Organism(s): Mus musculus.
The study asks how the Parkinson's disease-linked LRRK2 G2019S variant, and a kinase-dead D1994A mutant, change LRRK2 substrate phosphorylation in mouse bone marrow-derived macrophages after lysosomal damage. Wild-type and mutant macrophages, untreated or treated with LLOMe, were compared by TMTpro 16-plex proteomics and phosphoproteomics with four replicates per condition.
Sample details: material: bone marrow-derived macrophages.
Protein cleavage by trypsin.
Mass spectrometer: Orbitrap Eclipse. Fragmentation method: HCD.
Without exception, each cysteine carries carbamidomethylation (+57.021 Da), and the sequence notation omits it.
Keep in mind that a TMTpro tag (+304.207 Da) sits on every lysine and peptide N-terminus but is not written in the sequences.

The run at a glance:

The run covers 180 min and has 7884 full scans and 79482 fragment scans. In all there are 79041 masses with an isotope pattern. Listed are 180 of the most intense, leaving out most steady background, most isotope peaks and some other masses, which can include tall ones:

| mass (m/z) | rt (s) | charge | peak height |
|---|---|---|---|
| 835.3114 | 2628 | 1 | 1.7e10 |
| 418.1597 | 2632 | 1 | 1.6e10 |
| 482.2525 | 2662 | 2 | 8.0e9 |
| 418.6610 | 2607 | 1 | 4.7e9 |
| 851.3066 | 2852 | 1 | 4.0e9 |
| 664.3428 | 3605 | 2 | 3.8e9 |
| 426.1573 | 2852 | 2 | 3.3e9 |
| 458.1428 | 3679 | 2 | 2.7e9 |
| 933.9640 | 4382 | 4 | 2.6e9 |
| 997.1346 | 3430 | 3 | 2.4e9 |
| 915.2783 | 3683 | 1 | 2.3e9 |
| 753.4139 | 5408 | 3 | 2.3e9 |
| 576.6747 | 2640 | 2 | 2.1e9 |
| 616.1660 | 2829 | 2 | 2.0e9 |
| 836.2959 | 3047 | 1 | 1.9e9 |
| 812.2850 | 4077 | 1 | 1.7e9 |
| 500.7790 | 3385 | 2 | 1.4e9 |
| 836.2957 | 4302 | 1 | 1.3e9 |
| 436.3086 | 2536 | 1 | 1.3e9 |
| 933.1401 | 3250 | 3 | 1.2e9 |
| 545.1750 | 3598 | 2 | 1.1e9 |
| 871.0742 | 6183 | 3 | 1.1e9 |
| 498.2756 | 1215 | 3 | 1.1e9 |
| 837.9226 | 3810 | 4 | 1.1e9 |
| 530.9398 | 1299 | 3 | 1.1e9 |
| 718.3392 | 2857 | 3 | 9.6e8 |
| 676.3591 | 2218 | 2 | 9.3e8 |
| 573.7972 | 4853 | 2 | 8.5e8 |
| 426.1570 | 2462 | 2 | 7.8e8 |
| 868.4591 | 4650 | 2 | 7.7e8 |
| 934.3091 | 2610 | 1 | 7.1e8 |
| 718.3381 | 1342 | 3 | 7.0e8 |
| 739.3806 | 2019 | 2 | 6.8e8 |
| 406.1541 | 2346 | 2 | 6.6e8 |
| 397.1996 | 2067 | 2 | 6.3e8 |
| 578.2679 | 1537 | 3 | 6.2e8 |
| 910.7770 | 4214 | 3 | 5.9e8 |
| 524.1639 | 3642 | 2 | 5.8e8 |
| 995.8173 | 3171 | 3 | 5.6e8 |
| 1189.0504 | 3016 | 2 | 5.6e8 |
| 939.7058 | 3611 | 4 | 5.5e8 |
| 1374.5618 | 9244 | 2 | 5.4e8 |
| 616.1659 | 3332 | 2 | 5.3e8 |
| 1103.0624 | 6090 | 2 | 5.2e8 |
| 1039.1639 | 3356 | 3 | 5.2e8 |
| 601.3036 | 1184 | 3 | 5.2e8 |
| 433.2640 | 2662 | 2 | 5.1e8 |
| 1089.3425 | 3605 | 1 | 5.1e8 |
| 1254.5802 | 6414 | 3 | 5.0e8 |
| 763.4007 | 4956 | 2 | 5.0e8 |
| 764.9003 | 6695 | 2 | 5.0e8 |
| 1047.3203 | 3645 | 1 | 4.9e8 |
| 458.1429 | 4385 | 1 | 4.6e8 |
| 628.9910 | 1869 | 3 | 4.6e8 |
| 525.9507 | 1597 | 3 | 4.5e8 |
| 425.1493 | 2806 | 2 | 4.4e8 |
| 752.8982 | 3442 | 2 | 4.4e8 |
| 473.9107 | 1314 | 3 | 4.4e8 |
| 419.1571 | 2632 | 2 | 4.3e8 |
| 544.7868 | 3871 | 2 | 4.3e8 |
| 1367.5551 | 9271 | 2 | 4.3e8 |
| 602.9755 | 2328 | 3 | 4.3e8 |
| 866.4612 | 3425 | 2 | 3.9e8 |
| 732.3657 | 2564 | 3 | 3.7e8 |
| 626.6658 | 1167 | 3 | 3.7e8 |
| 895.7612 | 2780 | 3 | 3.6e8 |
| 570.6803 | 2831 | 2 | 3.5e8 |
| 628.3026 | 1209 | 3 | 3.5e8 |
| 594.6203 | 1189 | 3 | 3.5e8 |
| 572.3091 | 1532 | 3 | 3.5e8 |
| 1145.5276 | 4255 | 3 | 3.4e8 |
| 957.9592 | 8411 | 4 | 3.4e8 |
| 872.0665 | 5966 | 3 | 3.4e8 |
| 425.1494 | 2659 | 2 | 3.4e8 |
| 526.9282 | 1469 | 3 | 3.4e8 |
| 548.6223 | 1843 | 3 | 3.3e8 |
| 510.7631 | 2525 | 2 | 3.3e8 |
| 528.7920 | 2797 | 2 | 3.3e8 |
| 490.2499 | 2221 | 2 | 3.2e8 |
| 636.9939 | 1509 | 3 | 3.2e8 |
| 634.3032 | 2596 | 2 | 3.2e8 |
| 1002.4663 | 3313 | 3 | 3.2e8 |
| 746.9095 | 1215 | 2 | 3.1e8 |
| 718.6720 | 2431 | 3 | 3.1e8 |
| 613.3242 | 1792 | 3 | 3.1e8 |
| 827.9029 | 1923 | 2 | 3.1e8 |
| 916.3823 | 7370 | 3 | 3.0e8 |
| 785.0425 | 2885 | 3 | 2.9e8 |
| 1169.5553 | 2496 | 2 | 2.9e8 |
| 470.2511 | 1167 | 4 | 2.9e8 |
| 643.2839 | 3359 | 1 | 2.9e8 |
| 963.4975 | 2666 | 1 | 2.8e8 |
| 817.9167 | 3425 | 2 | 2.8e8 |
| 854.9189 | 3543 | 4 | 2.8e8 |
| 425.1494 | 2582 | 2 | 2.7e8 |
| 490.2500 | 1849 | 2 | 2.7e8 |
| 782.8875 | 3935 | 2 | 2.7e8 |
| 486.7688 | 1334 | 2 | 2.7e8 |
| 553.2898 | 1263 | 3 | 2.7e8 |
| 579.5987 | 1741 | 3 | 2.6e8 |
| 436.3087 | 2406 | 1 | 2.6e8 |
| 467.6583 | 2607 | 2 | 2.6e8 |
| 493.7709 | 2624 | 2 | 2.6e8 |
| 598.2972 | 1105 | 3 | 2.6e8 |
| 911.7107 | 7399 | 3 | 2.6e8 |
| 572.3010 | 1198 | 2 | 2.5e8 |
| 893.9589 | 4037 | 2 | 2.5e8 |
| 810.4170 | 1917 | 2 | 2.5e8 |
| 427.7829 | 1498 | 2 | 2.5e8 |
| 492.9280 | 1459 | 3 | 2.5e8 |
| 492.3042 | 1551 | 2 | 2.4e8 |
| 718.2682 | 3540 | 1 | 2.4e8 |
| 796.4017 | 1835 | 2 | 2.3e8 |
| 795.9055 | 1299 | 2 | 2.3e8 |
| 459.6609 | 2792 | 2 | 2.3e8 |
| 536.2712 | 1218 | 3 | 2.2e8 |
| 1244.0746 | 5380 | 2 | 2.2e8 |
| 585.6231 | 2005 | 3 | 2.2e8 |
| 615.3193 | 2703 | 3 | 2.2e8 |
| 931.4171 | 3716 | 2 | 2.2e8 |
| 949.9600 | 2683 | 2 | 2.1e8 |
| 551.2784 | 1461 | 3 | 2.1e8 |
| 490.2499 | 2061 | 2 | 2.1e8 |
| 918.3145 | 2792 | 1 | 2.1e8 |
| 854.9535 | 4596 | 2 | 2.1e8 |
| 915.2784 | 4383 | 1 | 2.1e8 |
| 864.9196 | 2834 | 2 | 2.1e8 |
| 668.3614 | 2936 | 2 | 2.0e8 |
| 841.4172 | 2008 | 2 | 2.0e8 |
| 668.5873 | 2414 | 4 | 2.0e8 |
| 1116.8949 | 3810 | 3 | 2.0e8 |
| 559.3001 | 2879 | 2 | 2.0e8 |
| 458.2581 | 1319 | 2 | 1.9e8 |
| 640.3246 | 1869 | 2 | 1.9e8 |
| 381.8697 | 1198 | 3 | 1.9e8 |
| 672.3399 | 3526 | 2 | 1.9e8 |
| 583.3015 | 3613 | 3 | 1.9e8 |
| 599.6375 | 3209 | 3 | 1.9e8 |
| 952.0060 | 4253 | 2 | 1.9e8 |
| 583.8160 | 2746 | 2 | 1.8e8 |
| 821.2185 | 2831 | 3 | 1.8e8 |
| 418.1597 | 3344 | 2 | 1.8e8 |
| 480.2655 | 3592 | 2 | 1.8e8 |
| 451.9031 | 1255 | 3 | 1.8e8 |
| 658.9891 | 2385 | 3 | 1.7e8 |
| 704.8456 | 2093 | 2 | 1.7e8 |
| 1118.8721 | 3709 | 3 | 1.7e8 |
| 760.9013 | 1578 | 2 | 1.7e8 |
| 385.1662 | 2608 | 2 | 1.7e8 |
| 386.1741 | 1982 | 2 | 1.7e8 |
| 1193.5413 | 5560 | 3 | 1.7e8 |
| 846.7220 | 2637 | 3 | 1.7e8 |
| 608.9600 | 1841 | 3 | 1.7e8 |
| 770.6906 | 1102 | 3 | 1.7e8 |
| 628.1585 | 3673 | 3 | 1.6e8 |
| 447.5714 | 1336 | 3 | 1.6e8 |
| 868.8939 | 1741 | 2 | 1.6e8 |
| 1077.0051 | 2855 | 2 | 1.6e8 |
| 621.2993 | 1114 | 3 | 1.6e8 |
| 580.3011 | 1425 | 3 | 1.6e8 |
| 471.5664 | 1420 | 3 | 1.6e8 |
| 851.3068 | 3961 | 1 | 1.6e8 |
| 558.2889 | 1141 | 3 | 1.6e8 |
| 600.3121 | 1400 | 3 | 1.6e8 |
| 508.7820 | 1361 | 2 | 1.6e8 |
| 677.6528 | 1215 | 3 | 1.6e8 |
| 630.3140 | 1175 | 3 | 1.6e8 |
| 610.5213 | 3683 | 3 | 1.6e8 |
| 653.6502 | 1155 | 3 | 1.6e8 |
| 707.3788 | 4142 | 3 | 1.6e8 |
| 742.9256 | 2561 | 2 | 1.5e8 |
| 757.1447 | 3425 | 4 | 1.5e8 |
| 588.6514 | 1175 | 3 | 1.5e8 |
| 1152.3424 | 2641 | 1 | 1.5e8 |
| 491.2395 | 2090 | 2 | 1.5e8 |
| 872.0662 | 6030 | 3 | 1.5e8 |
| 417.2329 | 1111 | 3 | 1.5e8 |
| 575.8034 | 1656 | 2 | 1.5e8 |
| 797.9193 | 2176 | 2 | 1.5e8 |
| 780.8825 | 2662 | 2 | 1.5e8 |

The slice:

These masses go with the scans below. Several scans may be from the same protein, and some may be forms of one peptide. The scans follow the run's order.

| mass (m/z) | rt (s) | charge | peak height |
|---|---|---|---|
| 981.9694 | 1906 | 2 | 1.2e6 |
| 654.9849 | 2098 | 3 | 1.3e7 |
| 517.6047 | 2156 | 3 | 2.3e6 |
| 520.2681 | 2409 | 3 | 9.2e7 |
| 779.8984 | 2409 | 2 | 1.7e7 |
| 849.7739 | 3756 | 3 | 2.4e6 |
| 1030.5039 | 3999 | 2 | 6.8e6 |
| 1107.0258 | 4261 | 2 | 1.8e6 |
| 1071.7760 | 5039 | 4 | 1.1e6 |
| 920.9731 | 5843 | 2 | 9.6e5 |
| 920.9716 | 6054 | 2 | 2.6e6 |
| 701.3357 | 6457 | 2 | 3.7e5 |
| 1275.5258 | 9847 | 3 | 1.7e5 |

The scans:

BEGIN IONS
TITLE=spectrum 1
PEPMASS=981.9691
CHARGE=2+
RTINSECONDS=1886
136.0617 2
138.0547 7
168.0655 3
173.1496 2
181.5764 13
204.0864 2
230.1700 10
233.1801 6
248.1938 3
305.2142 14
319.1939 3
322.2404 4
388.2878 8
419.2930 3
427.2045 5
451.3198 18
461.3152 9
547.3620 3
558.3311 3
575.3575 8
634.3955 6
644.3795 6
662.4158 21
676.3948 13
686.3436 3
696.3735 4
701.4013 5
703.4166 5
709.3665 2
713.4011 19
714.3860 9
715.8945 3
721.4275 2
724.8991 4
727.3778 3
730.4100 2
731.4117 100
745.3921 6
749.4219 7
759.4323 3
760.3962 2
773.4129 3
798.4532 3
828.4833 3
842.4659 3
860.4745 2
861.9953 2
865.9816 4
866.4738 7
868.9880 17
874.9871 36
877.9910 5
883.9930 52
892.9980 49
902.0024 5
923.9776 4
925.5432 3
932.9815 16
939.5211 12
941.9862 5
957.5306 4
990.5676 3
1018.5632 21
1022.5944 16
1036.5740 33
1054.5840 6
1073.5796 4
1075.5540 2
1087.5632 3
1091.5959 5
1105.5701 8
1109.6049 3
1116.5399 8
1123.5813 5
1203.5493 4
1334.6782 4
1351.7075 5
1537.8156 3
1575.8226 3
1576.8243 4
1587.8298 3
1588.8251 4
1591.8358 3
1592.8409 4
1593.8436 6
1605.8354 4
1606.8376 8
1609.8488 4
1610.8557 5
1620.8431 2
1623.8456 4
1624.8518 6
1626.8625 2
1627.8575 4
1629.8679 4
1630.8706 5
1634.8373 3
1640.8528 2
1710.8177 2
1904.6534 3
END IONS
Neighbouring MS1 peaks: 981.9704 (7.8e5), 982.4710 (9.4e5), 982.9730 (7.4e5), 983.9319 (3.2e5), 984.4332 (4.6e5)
Possible sequences:
- RNQYQS[Phospho]SS[Phospho]PK (prob. 0.60)
- RNQYQSS[Phospho]S[Phospho]PK (prob. 0.15)
- RNQYQS[Phospho]S[Phospho]SPK (prob. 0.10)
- other (prob. 0.15)
Source protein: Leucine rich repeat containing 56 (Lrrc56, Q8BMW2)
Identified fragments under the best match: y1 (451.32) | parent-H3PO4++ (932.98) | cleaved tag (305.21) | b1 (461.32) | b2 (575.36) | b4 (866.47) | b3 (703.42) | a2 (547.36) | b2-NH3 (558.33)

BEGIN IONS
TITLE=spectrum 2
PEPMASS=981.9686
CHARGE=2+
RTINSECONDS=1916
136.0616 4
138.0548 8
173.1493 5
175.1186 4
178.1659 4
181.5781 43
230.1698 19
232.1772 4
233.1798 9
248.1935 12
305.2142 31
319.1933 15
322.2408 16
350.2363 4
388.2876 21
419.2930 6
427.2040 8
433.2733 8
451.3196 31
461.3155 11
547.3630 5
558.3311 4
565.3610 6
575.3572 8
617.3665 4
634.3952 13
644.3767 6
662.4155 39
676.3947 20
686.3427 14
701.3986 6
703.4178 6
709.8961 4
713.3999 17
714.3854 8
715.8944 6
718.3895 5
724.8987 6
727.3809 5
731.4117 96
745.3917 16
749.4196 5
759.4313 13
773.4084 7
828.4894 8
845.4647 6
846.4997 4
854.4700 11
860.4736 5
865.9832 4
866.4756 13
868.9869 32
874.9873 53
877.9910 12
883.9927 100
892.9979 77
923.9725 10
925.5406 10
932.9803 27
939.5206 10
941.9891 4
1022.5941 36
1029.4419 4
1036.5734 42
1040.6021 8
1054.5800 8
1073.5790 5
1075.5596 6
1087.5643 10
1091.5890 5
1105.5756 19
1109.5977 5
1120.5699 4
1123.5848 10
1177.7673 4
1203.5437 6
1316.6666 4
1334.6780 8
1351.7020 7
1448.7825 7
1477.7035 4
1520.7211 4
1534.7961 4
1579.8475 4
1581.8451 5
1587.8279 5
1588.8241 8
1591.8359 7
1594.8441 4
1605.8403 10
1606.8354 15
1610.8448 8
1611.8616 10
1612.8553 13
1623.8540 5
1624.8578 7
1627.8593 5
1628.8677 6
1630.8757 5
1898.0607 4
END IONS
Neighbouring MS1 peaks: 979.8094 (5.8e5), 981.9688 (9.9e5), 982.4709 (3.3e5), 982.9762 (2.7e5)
Possible sequences:
- RNQYQS[Phospho]SS[Phospho]PK (prob. 0.60)
- RNQYQSS[Phospho]S[Phospho]PK (prob. 0.20)
- RNQYQS[Phospho]S[Phospho]SPK (prob. 0.10)
- other (prob. 0.10)
Source protein: Leucine rich repeat containing 56 (Lrrc56, Q8BMW2)
Identified fragments under the best match: y1 (451.32) | cleaved tag (305.21) | parent-H3PO4++ (932.98) | b4 (866.48) | b1 (461.32) | b2 (575.36) | b3 (703.42) | a2 (547.36) | b2-NH3 (558.33)

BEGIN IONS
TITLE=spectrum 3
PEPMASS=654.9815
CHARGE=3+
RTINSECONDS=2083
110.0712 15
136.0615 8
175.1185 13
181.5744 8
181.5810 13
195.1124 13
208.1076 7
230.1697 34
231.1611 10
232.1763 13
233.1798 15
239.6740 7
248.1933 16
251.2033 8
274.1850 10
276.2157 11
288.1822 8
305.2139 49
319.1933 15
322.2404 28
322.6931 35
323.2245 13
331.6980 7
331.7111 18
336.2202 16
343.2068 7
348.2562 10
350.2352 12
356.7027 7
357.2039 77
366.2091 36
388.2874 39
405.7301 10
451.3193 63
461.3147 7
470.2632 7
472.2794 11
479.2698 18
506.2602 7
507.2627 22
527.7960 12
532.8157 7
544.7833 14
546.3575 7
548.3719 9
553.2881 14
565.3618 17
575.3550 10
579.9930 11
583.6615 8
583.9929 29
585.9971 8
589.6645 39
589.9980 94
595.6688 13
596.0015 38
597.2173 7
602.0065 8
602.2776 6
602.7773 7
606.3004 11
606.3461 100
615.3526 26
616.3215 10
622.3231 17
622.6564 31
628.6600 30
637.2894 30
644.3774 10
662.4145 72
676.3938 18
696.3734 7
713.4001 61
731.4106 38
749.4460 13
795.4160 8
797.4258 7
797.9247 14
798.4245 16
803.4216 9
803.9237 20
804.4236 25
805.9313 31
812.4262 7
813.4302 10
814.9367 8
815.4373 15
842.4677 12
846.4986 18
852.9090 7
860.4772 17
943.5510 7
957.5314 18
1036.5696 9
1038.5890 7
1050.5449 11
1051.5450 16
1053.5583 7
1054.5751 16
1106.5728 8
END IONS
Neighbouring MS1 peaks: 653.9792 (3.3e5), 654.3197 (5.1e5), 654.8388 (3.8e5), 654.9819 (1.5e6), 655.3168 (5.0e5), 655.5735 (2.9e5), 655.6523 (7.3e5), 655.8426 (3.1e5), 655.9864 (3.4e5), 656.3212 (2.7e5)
Possible sequences:
- RNQY[Phospho]QSSS[Phospho]PK (prob. 0.40)
- RNQY[Phospho]QSS[Phospho]SPK (prob. 0.25)
- RNQY[Phospho]QS[Phospho]SSPK (prob. 0.10)
- RNQYQSS[Phospho]S[Phospho]PK (prob. 0.05)
- other (prob. 0.20)
Source protein: Leucine rich repeat containing 56 (Lrrc56, Q8BMW2), if the peptide is right
Identified fragments under the best match: y1 (451.32) | cleaved tag (305.21) | parent-H3PO4+++ iso1 (622.66) | parent-H3PO4+++ (622.32) | b1++ (231.16) | b2 (575.36) | y2 (548.37) | b2++ (288.18) | b1 (461.31) | b3-H2O++ (343.21)

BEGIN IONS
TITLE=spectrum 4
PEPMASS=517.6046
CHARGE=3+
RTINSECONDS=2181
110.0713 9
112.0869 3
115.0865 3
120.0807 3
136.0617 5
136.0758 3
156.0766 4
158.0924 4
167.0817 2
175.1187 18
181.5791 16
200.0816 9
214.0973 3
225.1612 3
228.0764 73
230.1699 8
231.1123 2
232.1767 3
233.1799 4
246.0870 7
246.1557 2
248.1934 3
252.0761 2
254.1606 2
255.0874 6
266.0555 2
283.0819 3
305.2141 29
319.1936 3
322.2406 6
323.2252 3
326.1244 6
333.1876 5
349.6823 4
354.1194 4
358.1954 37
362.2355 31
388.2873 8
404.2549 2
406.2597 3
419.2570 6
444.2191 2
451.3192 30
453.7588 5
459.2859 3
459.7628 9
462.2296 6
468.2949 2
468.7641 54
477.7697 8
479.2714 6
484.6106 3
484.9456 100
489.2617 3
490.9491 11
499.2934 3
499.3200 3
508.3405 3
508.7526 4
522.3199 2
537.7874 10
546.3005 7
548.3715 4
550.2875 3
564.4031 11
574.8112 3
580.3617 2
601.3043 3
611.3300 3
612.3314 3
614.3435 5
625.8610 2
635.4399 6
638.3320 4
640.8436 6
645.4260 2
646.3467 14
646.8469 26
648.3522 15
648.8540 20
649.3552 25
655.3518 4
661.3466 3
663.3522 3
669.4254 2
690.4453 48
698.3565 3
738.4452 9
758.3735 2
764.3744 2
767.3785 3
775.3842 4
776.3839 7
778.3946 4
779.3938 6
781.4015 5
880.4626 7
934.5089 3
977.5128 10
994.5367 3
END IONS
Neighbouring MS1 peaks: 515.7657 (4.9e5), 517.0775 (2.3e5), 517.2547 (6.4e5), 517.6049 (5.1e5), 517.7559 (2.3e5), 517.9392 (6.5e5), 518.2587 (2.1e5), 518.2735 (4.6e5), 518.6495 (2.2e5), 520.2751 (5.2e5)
Possible sequences:
- GPPLS[Phospho]PRESAR (prob. 0.99)
Source protein: Queuosine 5'-phosphate N-glycosylase/hydrolase (QNG1, G3X8U3)
Identified fragments: parent-H3PO4+++ (484.95) | y6++ (358.20) | b1 (362.24) | cleaved tag (305.21) | y1 (175.12) | b5-H3PO4 (738.45) | y10-H3PO4++ (546.30) | y4 (462.23) | y3 (333.19) | y1-NH3 (158.09) | y6-NH3++ (349.68) | y6-NH3 (698.36) | y5-NH3 (601.30) | R-NH3 immonium (112.09) | b2 (459.29) | y9-H3PO4 (994.54) | y4-H2O (444.22) | y2 (246.16) | b4 (669.43)

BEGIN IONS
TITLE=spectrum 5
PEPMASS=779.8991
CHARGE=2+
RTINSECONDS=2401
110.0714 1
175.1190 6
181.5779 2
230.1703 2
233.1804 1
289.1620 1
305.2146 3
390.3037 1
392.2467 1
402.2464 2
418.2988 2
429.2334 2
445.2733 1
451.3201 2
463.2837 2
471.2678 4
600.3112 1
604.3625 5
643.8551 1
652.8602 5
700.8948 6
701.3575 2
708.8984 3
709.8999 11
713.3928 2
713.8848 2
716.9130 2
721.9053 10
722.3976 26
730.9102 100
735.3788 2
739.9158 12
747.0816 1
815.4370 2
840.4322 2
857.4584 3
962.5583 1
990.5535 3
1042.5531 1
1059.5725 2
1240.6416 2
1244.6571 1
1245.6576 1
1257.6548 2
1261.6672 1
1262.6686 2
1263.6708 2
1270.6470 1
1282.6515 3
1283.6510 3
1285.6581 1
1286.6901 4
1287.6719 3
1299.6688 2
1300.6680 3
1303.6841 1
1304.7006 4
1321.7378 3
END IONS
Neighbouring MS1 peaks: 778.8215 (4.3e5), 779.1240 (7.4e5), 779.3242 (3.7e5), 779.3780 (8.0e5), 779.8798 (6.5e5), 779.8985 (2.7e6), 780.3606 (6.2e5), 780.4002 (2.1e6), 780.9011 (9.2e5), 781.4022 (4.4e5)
Possible sequences:
- LADRTES[Phospho]LNR (prob. 0.99)
Source protein: Lymphocyte-specific protein 1 (Lsp1, P19973)
Identified fragments: parent-H3PO4++ (730.91) | y1 (175.12) | b3 (604.36) | y4-H3PO4 (471.27) | y7-H3PO4 (857.46) | b6 (990.55) | cleaved tag (305.21) | y6-H3PO4 (701.36) | b1 (418.30) | y7-H3PO4++ (429.23) | y3 (402.25) | b7-H3PO4 (1059.57) | a6 (962.56) | a1 (390.30) | b9-H3PO4++ (643.86) | y2 (289.16) | b8 (1270.65) | y5-H3PO4 (600.31)

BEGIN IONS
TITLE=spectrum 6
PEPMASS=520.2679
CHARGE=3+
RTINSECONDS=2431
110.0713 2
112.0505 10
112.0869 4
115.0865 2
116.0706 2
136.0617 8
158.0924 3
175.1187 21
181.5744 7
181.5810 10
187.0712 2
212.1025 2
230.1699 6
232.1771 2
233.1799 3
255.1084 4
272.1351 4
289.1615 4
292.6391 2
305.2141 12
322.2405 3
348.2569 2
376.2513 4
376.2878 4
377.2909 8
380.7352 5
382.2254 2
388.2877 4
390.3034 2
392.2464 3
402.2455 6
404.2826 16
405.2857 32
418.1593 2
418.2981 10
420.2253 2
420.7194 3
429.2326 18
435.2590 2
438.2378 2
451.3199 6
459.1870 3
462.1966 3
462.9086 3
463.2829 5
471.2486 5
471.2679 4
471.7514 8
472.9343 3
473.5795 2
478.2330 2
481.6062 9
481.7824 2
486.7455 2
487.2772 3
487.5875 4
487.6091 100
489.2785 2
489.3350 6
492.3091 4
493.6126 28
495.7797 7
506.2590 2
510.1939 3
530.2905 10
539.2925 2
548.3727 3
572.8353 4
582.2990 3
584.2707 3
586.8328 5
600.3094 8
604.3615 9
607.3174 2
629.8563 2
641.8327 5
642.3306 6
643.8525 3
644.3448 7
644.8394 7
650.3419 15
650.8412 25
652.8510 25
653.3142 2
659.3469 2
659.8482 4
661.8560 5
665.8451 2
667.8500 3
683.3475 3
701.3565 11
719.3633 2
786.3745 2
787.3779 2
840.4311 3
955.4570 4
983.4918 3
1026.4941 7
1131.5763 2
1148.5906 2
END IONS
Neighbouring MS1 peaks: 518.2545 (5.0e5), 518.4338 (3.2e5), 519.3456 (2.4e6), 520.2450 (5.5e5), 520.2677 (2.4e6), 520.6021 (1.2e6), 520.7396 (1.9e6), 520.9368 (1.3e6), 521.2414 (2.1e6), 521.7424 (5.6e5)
Same neutral mass as scan 5, at another charge. Shared peaks include scan 5's b1, b3, y1, y2 and y3.
Possible sequences:
- LADRTES[Phospho]LNR (prob. 0.95)
Source protein: Lymphocyte-specific protein 1 (Lsp1, P19973)
Identified fragments: parent-H3PO4+++ (487.61) | y1 (175.12) | y7-H3PO4++ (429.23) | cleaved tag (305.21) | y6-H3PO4 (701.36) | b1 (418.30) | b7-H3PO4++ (530.29) | b3 (604.36) | y5-H3PO4 (600.31) | b6++ (495.78) | b2 (489.34) | y3 (402.25) | b8-H3PO4++ (586.83) | b4++ (380.74) | y2-NH3 (272.14) | y4-H3PO4 (471.27) | y2 (289.16) | R-NH3 immonium (112.09) | y1-NH3 (158.09) | b9-H3PO4++ (643.85) | y8-H3PO4++ (486.75) | a1 (390.30)

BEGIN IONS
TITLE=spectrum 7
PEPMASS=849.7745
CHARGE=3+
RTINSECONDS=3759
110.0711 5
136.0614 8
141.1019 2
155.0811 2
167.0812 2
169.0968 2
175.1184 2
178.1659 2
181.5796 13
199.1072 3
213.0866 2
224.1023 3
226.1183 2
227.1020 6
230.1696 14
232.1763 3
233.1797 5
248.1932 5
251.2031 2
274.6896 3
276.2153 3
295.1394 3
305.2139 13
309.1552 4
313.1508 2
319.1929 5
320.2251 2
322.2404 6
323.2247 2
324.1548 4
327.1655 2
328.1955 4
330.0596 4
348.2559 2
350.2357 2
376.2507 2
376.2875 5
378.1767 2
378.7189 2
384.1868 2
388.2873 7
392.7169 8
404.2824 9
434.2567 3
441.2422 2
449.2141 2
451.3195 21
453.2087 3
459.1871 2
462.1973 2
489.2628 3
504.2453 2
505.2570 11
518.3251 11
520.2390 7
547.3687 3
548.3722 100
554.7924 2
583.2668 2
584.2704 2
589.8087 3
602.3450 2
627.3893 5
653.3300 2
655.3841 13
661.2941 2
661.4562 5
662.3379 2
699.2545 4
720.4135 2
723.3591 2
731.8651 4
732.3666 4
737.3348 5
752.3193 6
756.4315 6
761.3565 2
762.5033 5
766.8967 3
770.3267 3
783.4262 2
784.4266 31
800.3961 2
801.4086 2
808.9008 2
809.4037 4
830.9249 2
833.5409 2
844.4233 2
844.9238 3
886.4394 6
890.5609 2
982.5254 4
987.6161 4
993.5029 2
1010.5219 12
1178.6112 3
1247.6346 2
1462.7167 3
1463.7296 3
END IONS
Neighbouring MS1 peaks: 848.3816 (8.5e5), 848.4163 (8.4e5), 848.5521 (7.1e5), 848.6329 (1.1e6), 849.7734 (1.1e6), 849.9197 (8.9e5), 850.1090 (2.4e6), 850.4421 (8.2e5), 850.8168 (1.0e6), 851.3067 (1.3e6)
Possible sequences:
- VNHEPEPAS[Phospho]GASPGATIPK (prob. 0.60)
- VNHEPEPASGAS[Phospho]PGATIPK (prob. 0.35)
Source protein: Myc box-dependent-interacting protein 1 (Bin1, O08539)
Identified fragments under the best match: y2 (548.37) | b4 (784.43) | y1 (451.32) | cleaved tag (305.21) | b3 (655.38) | b6 (1010.52) | b2 (518.33) | b1 (404.28) | b4++ (392.72) | a4 (756.43) | int EP (227.10) | H immonium (110.07) | y3 (661.46) | b3-H2O++ (319.19) | a3 (627.39) | a1 (376.29) | b11++ (737.33) | y4 (762.50) | y7 (987.62) | int PEP (324.15) | b12-H3PO4++ iso1 (732.37) | b14-H3PO4++ iso1 (809.40) | b3++ (328.20) | b12-H3PO4++ (731.87) | a6 (982.53) | b8 (1178.61) | b12-H3PO4 iso1 (1463.73) | b15-H3PO4++ iso1 (844.92) | b8++ (589.81) | int EP-CO (199.11) | y2++ (274.69) | b12-H3PO4 (1462.72) | y13-H3PO4++ (720.41) | b14-H3PO4++ (808.90) | y5 (833.54) | b9-H3PO4 (1247.63) | int PGA (226.12) | b15-H3PO4++ (844.42) | int PGAT (327.17) | b5++ (441.24) | b6-NH3 (993.50) | int GASP (313.15) | int PA (169.10) | int PA-CO (141.10) | int PG (155.08) | y6 (890.56)

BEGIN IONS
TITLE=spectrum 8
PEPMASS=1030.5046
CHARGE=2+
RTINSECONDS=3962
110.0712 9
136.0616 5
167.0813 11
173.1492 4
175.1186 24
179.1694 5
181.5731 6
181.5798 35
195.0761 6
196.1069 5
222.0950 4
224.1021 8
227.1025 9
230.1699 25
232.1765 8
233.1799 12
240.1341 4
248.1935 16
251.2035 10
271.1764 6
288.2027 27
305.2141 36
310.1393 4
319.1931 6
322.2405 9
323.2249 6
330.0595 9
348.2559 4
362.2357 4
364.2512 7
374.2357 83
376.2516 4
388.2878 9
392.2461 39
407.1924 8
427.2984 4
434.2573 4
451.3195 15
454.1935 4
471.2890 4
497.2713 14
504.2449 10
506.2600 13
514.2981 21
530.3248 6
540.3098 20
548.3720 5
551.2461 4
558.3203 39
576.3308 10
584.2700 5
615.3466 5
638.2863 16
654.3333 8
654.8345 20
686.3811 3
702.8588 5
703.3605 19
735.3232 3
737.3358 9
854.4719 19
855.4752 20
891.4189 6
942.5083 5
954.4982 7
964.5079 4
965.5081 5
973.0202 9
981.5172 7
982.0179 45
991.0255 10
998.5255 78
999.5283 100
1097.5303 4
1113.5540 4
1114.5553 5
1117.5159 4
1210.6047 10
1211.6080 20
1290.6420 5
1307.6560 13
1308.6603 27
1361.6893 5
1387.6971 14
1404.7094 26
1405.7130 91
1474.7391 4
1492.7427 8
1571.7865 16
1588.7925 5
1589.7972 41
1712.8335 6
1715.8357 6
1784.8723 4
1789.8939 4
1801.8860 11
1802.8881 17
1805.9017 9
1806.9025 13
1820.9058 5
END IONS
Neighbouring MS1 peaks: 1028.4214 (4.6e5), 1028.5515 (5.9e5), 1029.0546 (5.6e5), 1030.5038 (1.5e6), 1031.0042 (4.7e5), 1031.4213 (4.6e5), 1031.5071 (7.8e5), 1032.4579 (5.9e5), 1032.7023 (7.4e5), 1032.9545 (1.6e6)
Possible sequences:
- S[Phospho]PSPPPDGSPAATPEIR (prob. 0.95)
- SPS[Phospho]PPPDGSPAATPEIR (prob. 0.05)
Source protein: Myc box-dependent-interacting protein 1 (Bin1, O08539)
Identified fragments under the best match: y10 (998.53) | b3-H3PO4 (558.32) | cleaved tag (305.21) | y2 (288.20) | y14 (1404.71) | y1 (175.12) | y4 (514.30) | y8 iso1 (855.48) | y8 (854.47) | b3-H2O (638.29) | y4-NH3 (497.27) | y13 (1307.66) | y12 (1210.60) | int PPPD (407.19) | y13++ (654.33) | parent-H3PO4++ (981.52) | y2-NH3 (271.18) | y11 iso1 (1114.56) | y14++ (702.86) | y16 (1588.79) | y5 (615.35) | y13-NH3 (1290.64) | int PPD (310.14) | b2-H3PO4 (471.29) | int PPDGS (454.19) | int PPPDGS (551.25) | y11 (1113.55) | int PAA (240.13) | b7-H3PO4 (964.51) | y6 (686.38)

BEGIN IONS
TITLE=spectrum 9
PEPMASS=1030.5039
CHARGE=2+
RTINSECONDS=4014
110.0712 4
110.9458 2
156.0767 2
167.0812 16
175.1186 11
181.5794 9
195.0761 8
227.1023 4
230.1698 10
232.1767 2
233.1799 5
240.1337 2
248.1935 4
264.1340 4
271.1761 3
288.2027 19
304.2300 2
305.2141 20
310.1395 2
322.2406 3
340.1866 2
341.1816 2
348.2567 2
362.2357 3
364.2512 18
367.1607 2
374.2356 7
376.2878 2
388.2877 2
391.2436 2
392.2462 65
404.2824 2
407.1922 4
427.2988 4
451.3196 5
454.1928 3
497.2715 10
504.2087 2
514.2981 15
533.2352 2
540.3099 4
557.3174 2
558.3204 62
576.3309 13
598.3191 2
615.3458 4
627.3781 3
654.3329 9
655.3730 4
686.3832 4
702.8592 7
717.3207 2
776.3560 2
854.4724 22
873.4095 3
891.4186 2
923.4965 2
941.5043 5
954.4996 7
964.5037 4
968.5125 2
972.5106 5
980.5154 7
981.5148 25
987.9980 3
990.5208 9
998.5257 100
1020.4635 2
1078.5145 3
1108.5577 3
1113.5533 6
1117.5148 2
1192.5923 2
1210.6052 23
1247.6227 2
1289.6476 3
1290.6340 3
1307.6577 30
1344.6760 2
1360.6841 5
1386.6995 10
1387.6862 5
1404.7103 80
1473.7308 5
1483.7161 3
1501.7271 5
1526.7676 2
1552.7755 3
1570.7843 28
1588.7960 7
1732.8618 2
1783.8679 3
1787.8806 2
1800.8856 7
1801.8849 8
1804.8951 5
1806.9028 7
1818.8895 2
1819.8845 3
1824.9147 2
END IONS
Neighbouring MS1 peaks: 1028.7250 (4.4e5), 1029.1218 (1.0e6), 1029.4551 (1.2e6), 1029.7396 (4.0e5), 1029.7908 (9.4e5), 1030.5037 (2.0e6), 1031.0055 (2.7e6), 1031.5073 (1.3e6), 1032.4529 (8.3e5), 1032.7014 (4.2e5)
Same precursor as scan 8. A modification may sit on another residue here, which would move the fragments between the two sites. Recurring here: scan 8's y8, y10, y11, y12, y13, y13++, y14 and y14++.
Possible sequences:
- SPS[Phospho]PPPDGSPAATPEIR (prob. 0.99)
Source protein: Myc box-dependent-interacting protein 1 (Bin1, O08539)
Identified fragments: y10 (998.53) | y14 (1404.71) | b1 (392.25) | b3-H3PO4 (558.32) | y13 (1307.66) | y16-H3PO4 (1570.78) | parent-H3PO4++ (981.51) | y12 (1210.61) | y8 (854.47) | cleaved tag (305.21) | y2 (288.20) | a1 (364.25) | y4 (514.30) | y1 (175.12) | y14-H2O (1386.70) | y4-NH3 (497.27) | y13++ (654.33) | y14++ (702.86) | y10-H2O (980.52) | y11 (1113.55) | y15-H3PO4 (1473.73) | y9 (941.50) | y14-NH3 (1387.69) | int PE (227.10) | int PPPD (407.19) | y5 (615.35) | b7-H3PO4 (964.50) | y6 (686.38) | b4-H3PO4 (655.37) | y13-H2O (1289.65) | int PPDGS (454.19) | y2-NH3 (271.18) | b9-H3PO4 (1108.56) | y13-NH3 (1290.63) | int PAA (240.13) | int PEI (340.19) | y5-NH3 (598.32) | int PPDG (367.16) | int PPD (310.14) | y12-H2O (1192.59) | y9-H2O (923.50) | int PAAT (341.18)

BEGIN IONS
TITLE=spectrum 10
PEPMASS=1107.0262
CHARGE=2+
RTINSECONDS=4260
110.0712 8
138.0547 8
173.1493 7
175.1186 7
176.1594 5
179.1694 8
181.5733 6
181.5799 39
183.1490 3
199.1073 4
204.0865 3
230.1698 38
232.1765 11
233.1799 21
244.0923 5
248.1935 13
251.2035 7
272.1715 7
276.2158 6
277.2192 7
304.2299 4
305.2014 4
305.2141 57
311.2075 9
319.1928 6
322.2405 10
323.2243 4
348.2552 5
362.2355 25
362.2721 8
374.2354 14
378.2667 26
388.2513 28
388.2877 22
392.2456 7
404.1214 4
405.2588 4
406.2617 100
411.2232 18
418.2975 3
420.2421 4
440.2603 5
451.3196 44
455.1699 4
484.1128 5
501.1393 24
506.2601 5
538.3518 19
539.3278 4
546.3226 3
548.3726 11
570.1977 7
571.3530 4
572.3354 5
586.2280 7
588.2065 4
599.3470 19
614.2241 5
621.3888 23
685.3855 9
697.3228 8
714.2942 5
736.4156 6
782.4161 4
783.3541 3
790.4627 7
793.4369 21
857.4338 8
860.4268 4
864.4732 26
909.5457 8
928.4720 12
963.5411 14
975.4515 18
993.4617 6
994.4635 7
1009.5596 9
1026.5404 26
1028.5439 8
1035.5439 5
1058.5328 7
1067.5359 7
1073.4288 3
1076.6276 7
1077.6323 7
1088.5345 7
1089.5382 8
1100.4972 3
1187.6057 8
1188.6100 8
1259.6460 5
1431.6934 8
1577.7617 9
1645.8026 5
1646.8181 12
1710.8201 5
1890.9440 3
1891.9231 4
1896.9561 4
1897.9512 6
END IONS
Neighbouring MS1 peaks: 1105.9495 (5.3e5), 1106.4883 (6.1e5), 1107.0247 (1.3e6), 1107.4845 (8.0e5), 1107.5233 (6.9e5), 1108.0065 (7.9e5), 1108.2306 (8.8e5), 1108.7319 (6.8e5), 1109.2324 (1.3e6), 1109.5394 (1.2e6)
Possible sequences:
- TPS[Phospho]CQDIVAGDM[Oxidation]SK (prob. 0.95)
Source protein: Lymphocyte-specific protein 1 (Lsp1, P19973)
Identified fragments: b1 (406.26) | cleaved tag (305.21) | y1 (451.32) | y6-CH4SO (864.47) | a1 (378.27) | y3-CH4SO (621.39) | y5-CH4SO (793.44) | y2 (538.35) | b6-H3PO4 (975.45) | y7-CH4SO (963.54) | y6 (928.47) | y3 (685.39) | y5 (857.43) | b8-H3PO4 iso1 (1188.61) | b8-H3PO4 (1187.61) | b7-H3PO4 iso1 (1089.54) | y8-CH4SO iso1 (1077.63) | b7-H3PO4 (1088.53) | y8-CH4SO (1076.63) | y4-CH4SO (736.42) | int AGD (244.09) | b3-H3PO4 (572.34) | b5-H3PO4 (860.43) | int CQD (404.12) | b6 (1073.43)

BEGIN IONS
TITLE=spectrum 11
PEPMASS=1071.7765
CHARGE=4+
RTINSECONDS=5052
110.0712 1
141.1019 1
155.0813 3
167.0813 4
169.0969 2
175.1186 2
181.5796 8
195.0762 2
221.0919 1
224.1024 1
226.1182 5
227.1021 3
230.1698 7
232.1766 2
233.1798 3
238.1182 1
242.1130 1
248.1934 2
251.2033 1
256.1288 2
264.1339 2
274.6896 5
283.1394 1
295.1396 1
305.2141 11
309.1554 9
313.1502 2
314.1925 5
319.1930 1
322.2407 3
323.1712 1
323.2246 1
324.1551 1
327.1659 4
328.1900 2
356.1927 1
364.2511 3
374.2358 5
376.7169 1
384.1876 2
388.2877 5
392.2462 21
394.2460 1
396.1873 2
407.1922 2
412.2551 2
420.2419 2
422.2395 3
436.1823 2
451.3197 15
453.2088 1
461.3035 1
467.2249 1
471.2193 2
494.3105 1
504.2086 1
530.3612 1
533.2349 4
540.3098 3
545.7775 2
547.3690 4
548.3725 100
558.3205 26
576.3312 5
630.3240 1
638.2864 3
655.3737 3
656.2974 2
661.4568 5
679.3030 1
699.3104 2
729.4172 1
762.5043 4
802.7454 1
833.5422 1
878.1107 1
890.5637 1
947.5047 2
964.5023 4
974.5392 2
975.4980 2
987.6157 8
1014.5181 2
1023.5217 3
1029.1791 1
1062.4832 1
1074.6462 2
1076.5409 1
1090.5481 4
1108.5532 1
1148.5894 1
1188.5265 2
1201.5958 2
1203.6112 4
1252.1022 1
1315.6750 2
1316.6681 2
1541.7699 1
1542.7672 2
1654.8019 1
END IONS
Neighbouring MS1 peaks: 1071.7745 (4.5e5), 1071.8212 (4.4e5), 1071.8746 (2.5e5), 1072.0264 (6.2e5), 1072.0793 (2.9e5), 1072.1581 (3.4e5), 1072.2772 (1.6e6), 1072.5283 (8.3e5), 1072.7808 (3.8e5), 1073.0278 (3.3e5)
Possible sequences:
- SPS[Phospho]PPPDGS[Phospho]PAATPEIRVNHEPEPASGASPGATIPK (prob. 0.45)
- SPS[Phospho]PPPDGSPAAT[Phospho]PEIRVNHEPEPASGASPGATIPK (prob. 0.40)
- other (prob. 0.15)
Source protein: Myc box-dependent-interacting protein 1 (Bin1, O08539), if the peptide is right
Identified fragments under the best match: y2 (548.37) | b3-H3PO4 (558.32) | b1 (392.25) | y1 (451.32) | cleaved tag (305.21) | y7 (987.62) | y3 (661.46) | int PGA (226.12) | y2++ (274.69) | int PGAT (327.17) | b7-H3PO4 (964.50) | y4 (762.50) | b4-H3PO4 (655.37) | a1 (364.25) | b3-H2O (638.29) | int PE (227.10) | int PG (155.08) | int PASGAS (471.22) | int PASG (313.15) | int PAS (256.13) | b3 (656.30) | int PA (169.10) | int PPPD (407.19) | int PASGA (384.19) | b9-H3PO4 (1188.53) | y8 (1074.65) | a2 (461.30) | y6 (890.56) | b7 (1062.48) | int PA-CO (141.10) | int SPG (242.11) | H immonium (110.07) | int PAS-H2O (238.12) | int PEP (324.16) | b21-H3PO4++ (1252.10) | int SPG-H2O (224.10) | y2-H2O (530.36) | y13++ (729.42) | y7++ (494.31) | y5 (833.54)

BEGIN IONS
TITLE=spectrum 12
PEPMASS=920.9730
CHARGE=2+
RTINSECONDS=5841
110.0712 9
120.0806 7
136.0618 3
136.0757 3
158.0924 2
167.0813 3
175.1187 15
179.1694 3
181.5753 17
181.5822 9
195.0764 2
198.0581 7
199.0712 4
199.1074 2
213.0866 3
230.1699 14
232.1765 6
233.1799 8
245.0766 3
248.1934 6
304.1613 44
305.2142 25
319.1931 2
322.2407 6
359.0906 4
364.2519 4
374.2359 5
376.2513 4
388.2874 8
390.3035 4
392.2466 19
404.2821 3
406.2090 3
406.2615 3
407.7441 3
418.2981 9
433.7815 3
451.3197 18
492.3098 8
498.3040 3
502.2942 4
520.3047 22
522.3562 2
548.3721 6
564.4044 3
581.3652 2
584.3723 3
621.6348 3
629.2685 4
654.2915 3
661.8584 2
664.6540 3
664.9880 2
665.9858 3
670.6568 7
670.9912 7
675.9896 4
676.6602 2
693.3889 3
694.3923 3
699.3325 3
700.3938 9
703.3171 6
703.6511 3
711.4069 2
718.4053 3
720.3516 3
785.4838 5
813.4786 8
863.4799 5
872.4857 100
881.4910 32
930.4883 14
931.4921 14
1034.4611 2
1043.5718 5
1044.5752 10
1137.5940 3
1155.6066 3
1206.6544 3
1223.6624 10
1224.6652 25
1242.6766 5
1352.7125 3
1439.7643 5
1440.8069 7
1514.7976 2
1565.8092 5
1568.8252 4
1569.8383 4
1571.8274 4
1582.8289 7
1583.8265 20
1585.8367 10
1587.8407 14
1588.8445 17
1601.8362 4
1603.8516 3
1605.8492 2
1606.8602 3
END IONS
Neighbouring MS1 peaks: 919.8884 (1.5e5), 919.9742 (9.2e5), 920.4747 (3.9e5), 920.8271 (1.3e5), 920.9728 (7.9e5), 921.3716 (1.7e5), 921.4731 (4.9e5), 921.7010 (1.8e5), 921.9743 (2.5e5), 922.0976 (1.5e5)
Possible sequences:
- SQPT[Phospho]LPISTIDER (prob. 0.99)
Source protein: Lymphocyte-specific protein 1 (Lsp1, P19973)
Identified fragments: y2 (304.16) | cleaved tag (305.21) | b2 (520.30) | b1 (392.25) | y1 (175.12) | y8 iso1 (931.49) | y8 (930.49) | y11-H3PO4 (1223.66) | b4-H3PO4 (700.39) | b5-H3PO4 (813.48) | a2 (492.31) | y9 (1043.57) | b2-H2O (502.29) | a1 (364.25) | y6 (720.35) | y1-NH3 (158.09)

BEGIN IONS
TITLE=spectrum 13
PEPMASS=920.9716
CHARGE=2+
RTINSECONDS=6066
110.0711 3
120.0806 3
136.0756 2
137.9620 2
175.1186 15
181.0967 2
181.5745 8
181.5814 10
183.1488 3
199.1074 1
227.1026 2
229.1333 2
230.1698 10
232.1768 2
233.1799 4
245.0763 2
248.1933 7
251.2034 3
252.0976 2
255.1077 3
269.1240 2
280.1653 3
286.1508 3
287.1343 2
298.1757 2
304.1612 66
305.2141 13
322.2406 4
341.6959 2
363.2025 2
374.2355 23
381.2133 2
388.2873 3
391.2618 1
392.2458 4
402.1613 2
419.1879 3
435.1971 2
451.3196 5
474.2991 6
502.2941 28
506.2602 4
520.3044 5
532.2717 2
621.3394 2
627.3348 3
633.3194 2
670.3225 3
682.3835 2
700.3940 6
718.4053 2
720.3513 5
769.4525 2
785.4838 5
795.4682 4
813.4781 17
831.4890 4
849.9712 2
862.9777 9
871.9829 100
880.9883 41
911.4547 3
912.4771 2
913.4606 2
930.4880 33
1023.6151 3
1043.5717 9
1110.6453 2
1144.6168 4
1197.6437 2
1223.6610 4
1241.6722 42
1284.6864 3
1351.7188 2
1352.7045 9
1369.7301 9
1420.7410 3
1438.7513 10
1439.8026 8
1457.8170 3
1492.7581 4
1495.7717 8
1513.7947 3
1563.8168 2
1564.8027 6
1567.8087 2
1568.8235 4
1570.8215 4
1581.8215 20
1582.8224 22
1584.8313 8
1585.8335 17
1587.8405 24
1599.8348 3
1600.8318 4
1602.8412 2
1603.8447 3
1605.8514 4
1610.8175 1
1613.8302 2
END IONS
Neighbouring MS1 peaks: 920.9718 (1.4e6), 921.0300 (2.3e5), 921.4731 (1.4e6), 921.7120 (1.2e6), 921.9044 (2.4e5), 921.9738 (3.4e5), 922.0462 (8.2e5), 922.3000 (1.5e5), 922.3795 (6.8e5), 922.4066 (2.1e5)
The same precursor as scan 12, but 4 min later. A modification may sit on another residue here, which would move the fragments between the two sites. Shared peaks include that scan's y1, y2, y6, y8 and y9.
Possible sequences:
- S[Phospho]QPTLPISTIDER (prob. 0.99)
Source protein: Lymphocyte-specific protein 1 (Lsp1, P19973)
Identified fragments: parent-H3PO4++ (871.98) | y2 (304.16) | y11 (1241.67) | y8 (930.49) | b2-H3PO4 (502.29) | b5-H3PO4 (813.48) | y1 (175.12) | cleaved tag (305.21) | y12 (1369.73) | y9 (1043.57) | y12-NH3 (1352.70) | b11-H3PO4 (1439.80) | b4-H3PO4 (700.39) | y6 (720.35) | y11-H2O (1223.66) | y10 (1144.62) | y3 (419.19) | b5 (911.45) | int PISTID (627.33) | b7-H3PO4 (1023.62) | int PIS-H2O (280.17) | y2-H2O (286.15) | y3-NH3 (402.16) | y5 (633.32) | int PIS (298.18) | y12-H2O (1351.72) | int DE (245.08) | y4 (532.27) | y2-NH3 (287.13) | y8-NH3 (913.46) | int PT-H2O (181.10) | b8-H3PO4 (1110.65) | y11++ (621.34) | int PT (199.11)

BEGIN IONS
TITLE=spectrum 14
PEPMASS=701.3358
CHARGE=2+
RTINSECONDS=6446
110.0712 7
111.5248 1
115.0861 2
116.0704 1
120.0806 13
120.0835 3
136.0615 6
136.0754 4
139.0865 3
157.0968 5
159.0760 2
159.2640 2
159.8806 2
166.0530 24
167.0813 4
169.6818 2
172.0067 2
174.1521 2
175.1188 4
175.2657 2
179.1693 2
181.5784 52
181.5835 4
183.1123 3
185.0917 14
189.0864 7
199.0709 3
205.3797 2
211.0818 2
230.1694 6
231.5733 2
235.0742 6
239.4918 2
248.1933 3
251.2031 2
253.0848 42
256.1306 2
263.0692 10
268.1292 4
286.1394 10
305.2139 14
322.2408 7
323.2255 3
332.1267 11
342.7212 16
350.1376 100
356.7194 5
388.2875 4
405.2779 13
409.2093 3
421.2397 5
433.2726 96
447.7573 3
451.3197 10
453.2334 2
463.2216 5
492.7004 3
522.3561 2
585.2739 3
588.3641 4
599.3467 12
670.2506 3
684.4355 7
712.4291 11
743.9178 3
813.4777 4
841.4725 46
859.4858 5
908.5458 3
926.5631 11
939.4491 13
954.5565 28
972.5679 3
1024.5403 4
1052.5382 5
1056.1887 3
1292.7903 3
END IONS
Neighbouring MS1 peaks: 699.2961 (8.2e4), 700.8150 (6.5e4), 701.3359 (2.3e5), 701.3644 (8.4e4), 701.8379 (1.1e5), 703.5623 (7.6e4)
Possible sequences:
- QPS[Phospho]IELPSM[Oxidation] (prob. 0.99)
Source protein: Lymphocyte-specific protein 1 (Lsp1, P19973)
Identified fragments: y3 (350.14) | b1 (433.27) | b5-H3PO4 (841.47) | y2 (253.08) | b6-H3PO4 (954.56) | y1 (166.05) | cleaved tag (305.21) | int PS (185.09) | a1 (405.28) | b5 (939.45) | b3-H3PO4 (599.35) | y3-H2O (332.13) | b4-H3PO4 (712.43) | y3-CH4SO (286.14) | y2-CH4SO (189.09) | y2-H2O (235.07) | y4 (463.22) | int PS-CO (157.10) | b6 (1052.54) | int PS-H2O (167.08) | a6 (1024.54)

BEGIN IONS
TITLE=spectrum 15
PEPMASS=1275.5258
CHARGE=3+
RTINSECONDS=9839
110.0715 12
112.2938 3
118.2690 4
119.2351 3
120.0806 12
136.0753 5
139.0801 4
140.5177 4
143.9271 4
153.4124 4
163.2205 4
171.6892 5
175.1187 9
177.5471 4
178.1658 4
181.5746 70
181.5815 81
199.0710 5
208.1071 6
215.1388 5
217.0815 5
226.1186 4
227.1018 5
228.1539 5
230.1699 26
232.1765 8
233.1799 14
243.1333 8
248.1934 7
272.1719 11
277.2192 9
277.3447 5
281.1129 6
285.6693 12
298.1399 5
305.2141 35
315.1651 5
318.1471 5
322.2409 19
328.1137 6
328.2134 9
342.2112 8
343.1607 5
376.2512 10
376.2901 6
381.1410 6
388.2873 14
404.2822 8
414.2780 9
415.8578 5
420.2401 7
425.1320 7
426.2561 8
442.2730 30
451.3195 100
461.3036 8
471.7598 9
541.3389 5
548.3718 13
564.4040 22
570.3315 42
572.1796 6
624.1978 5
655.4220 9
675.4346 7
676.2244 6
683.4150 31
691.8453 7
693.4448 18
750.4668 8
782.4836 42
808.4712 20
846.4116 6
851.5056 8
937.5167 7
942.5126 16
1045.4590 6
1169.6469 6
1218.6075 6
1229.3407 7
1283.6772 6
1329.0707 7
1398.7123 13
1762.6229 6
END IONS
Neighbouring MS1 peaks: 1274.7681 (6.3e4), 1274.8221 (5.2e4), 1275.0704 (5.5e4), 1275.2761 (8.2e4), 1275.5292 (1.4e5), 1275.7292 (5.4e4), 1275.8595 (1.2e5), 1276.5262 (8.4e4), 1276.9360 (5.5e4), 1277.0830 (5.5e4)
Possible sequences:
- HQIVCINNDLS[Phospho]EEES[Phospho]DDES[Phospho]EEDEIK (prob. 0.80)
- other (prob. 0.20)
Source protein: Nucleoplasmin-3 (Npm3, Q9CPP0), if the peptide is right
Identified fragments: y1 (451.32) | b4 (782.48) | b2 (570.33) | cleaved tag (305.21) | b3 (683.42) | b1 (442.27) | y2 (564.40) | y4 (808.47) | y3 (693.44) | b5 (942.51) | b9 (1398.71) | H immonium (110.07) | b2++ (285.67) | a1 (414.28) | b5++ (471.76) | a3 (655.42) | b3++ (342.21) | int EI (243.13) | y5 (937.52) | y3-H2O (675.43) | b7 (1169.65) | b8 (1283.68) | int EI-CO (215.14) | int NDL (343.16)

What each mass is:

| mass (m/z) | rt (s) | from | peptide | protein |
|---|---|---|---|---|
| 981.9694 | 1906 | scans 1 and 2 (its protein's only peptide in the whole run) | RNQYQS[Phospho]SS[Phospho]PK (site uncertain) | Lrrc56 (rests on one peptide) |
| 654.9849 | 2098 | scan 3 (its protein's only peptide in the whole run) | RNQY[Phospho]QSSS[Phospho]PK (only a guess) | Lrrc56, if the peptide is right (rests on one peptide) |
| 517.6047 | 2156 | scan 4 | GPPLS[Phospho]PRESAR | QNG1 |
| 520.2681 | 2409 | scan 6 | LADRTES[Phospho]LNR | Lsp1 |
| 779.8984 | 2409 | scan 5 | LADRTES[Phospho]LNR | Lsp1 |
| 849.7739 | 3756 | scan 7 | VNHEPEPAS[Phospho]GASPGATIPK (site uncertain) | Bin1 |
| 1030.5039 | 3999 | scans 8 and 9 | SPS[Phospho]PPPDGSPAATPEIR | Bin1 |
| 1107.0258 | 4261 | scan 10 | TPS[Phospho]CQDIVAGDM[Oxidation]SK | Lsp1 |
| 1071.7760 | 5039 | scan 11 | SPS[Phospho]PPPDGS[Phospho]PAATPEIRVNHEPEPASGASPGATIPK (only a guess) | Bin1, if the peptide is right |
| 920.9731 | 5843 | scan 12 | SQPT[Phospho]LPISTIDER | Lsp1 |
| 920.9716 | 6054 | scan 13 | S[Phospho]QPTLPISTIDER | Lsp1 |
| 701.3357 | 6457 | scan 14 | QPS[Phospho]IELPSM[Oxidation] | Lsp1 |
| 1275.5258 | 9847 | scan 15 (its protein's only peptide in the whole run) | HQIVCINNDLS[Phospho]EEES[Phospho]DDES[Phospho]EEDEIK (uncertain) | Npm3, if the peptide is right (rests on one peptide) |

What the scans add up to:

- Scans 5, 6, 10, 12, 13 and 14: 4 peptides of Lymphocyte-specific protein 1 (Lsp1, P19973). These scans cover residues 189-198, 209-221, 241-249 and 271-284 of its 330 residues.
- Scans 7, 8 and 9: 2 peptides of Myc box-dependent-interacting protein 1 (Bin1, O08539). These scans cover residues 296-331 of its 588 residues. Scan 11 may belong here too.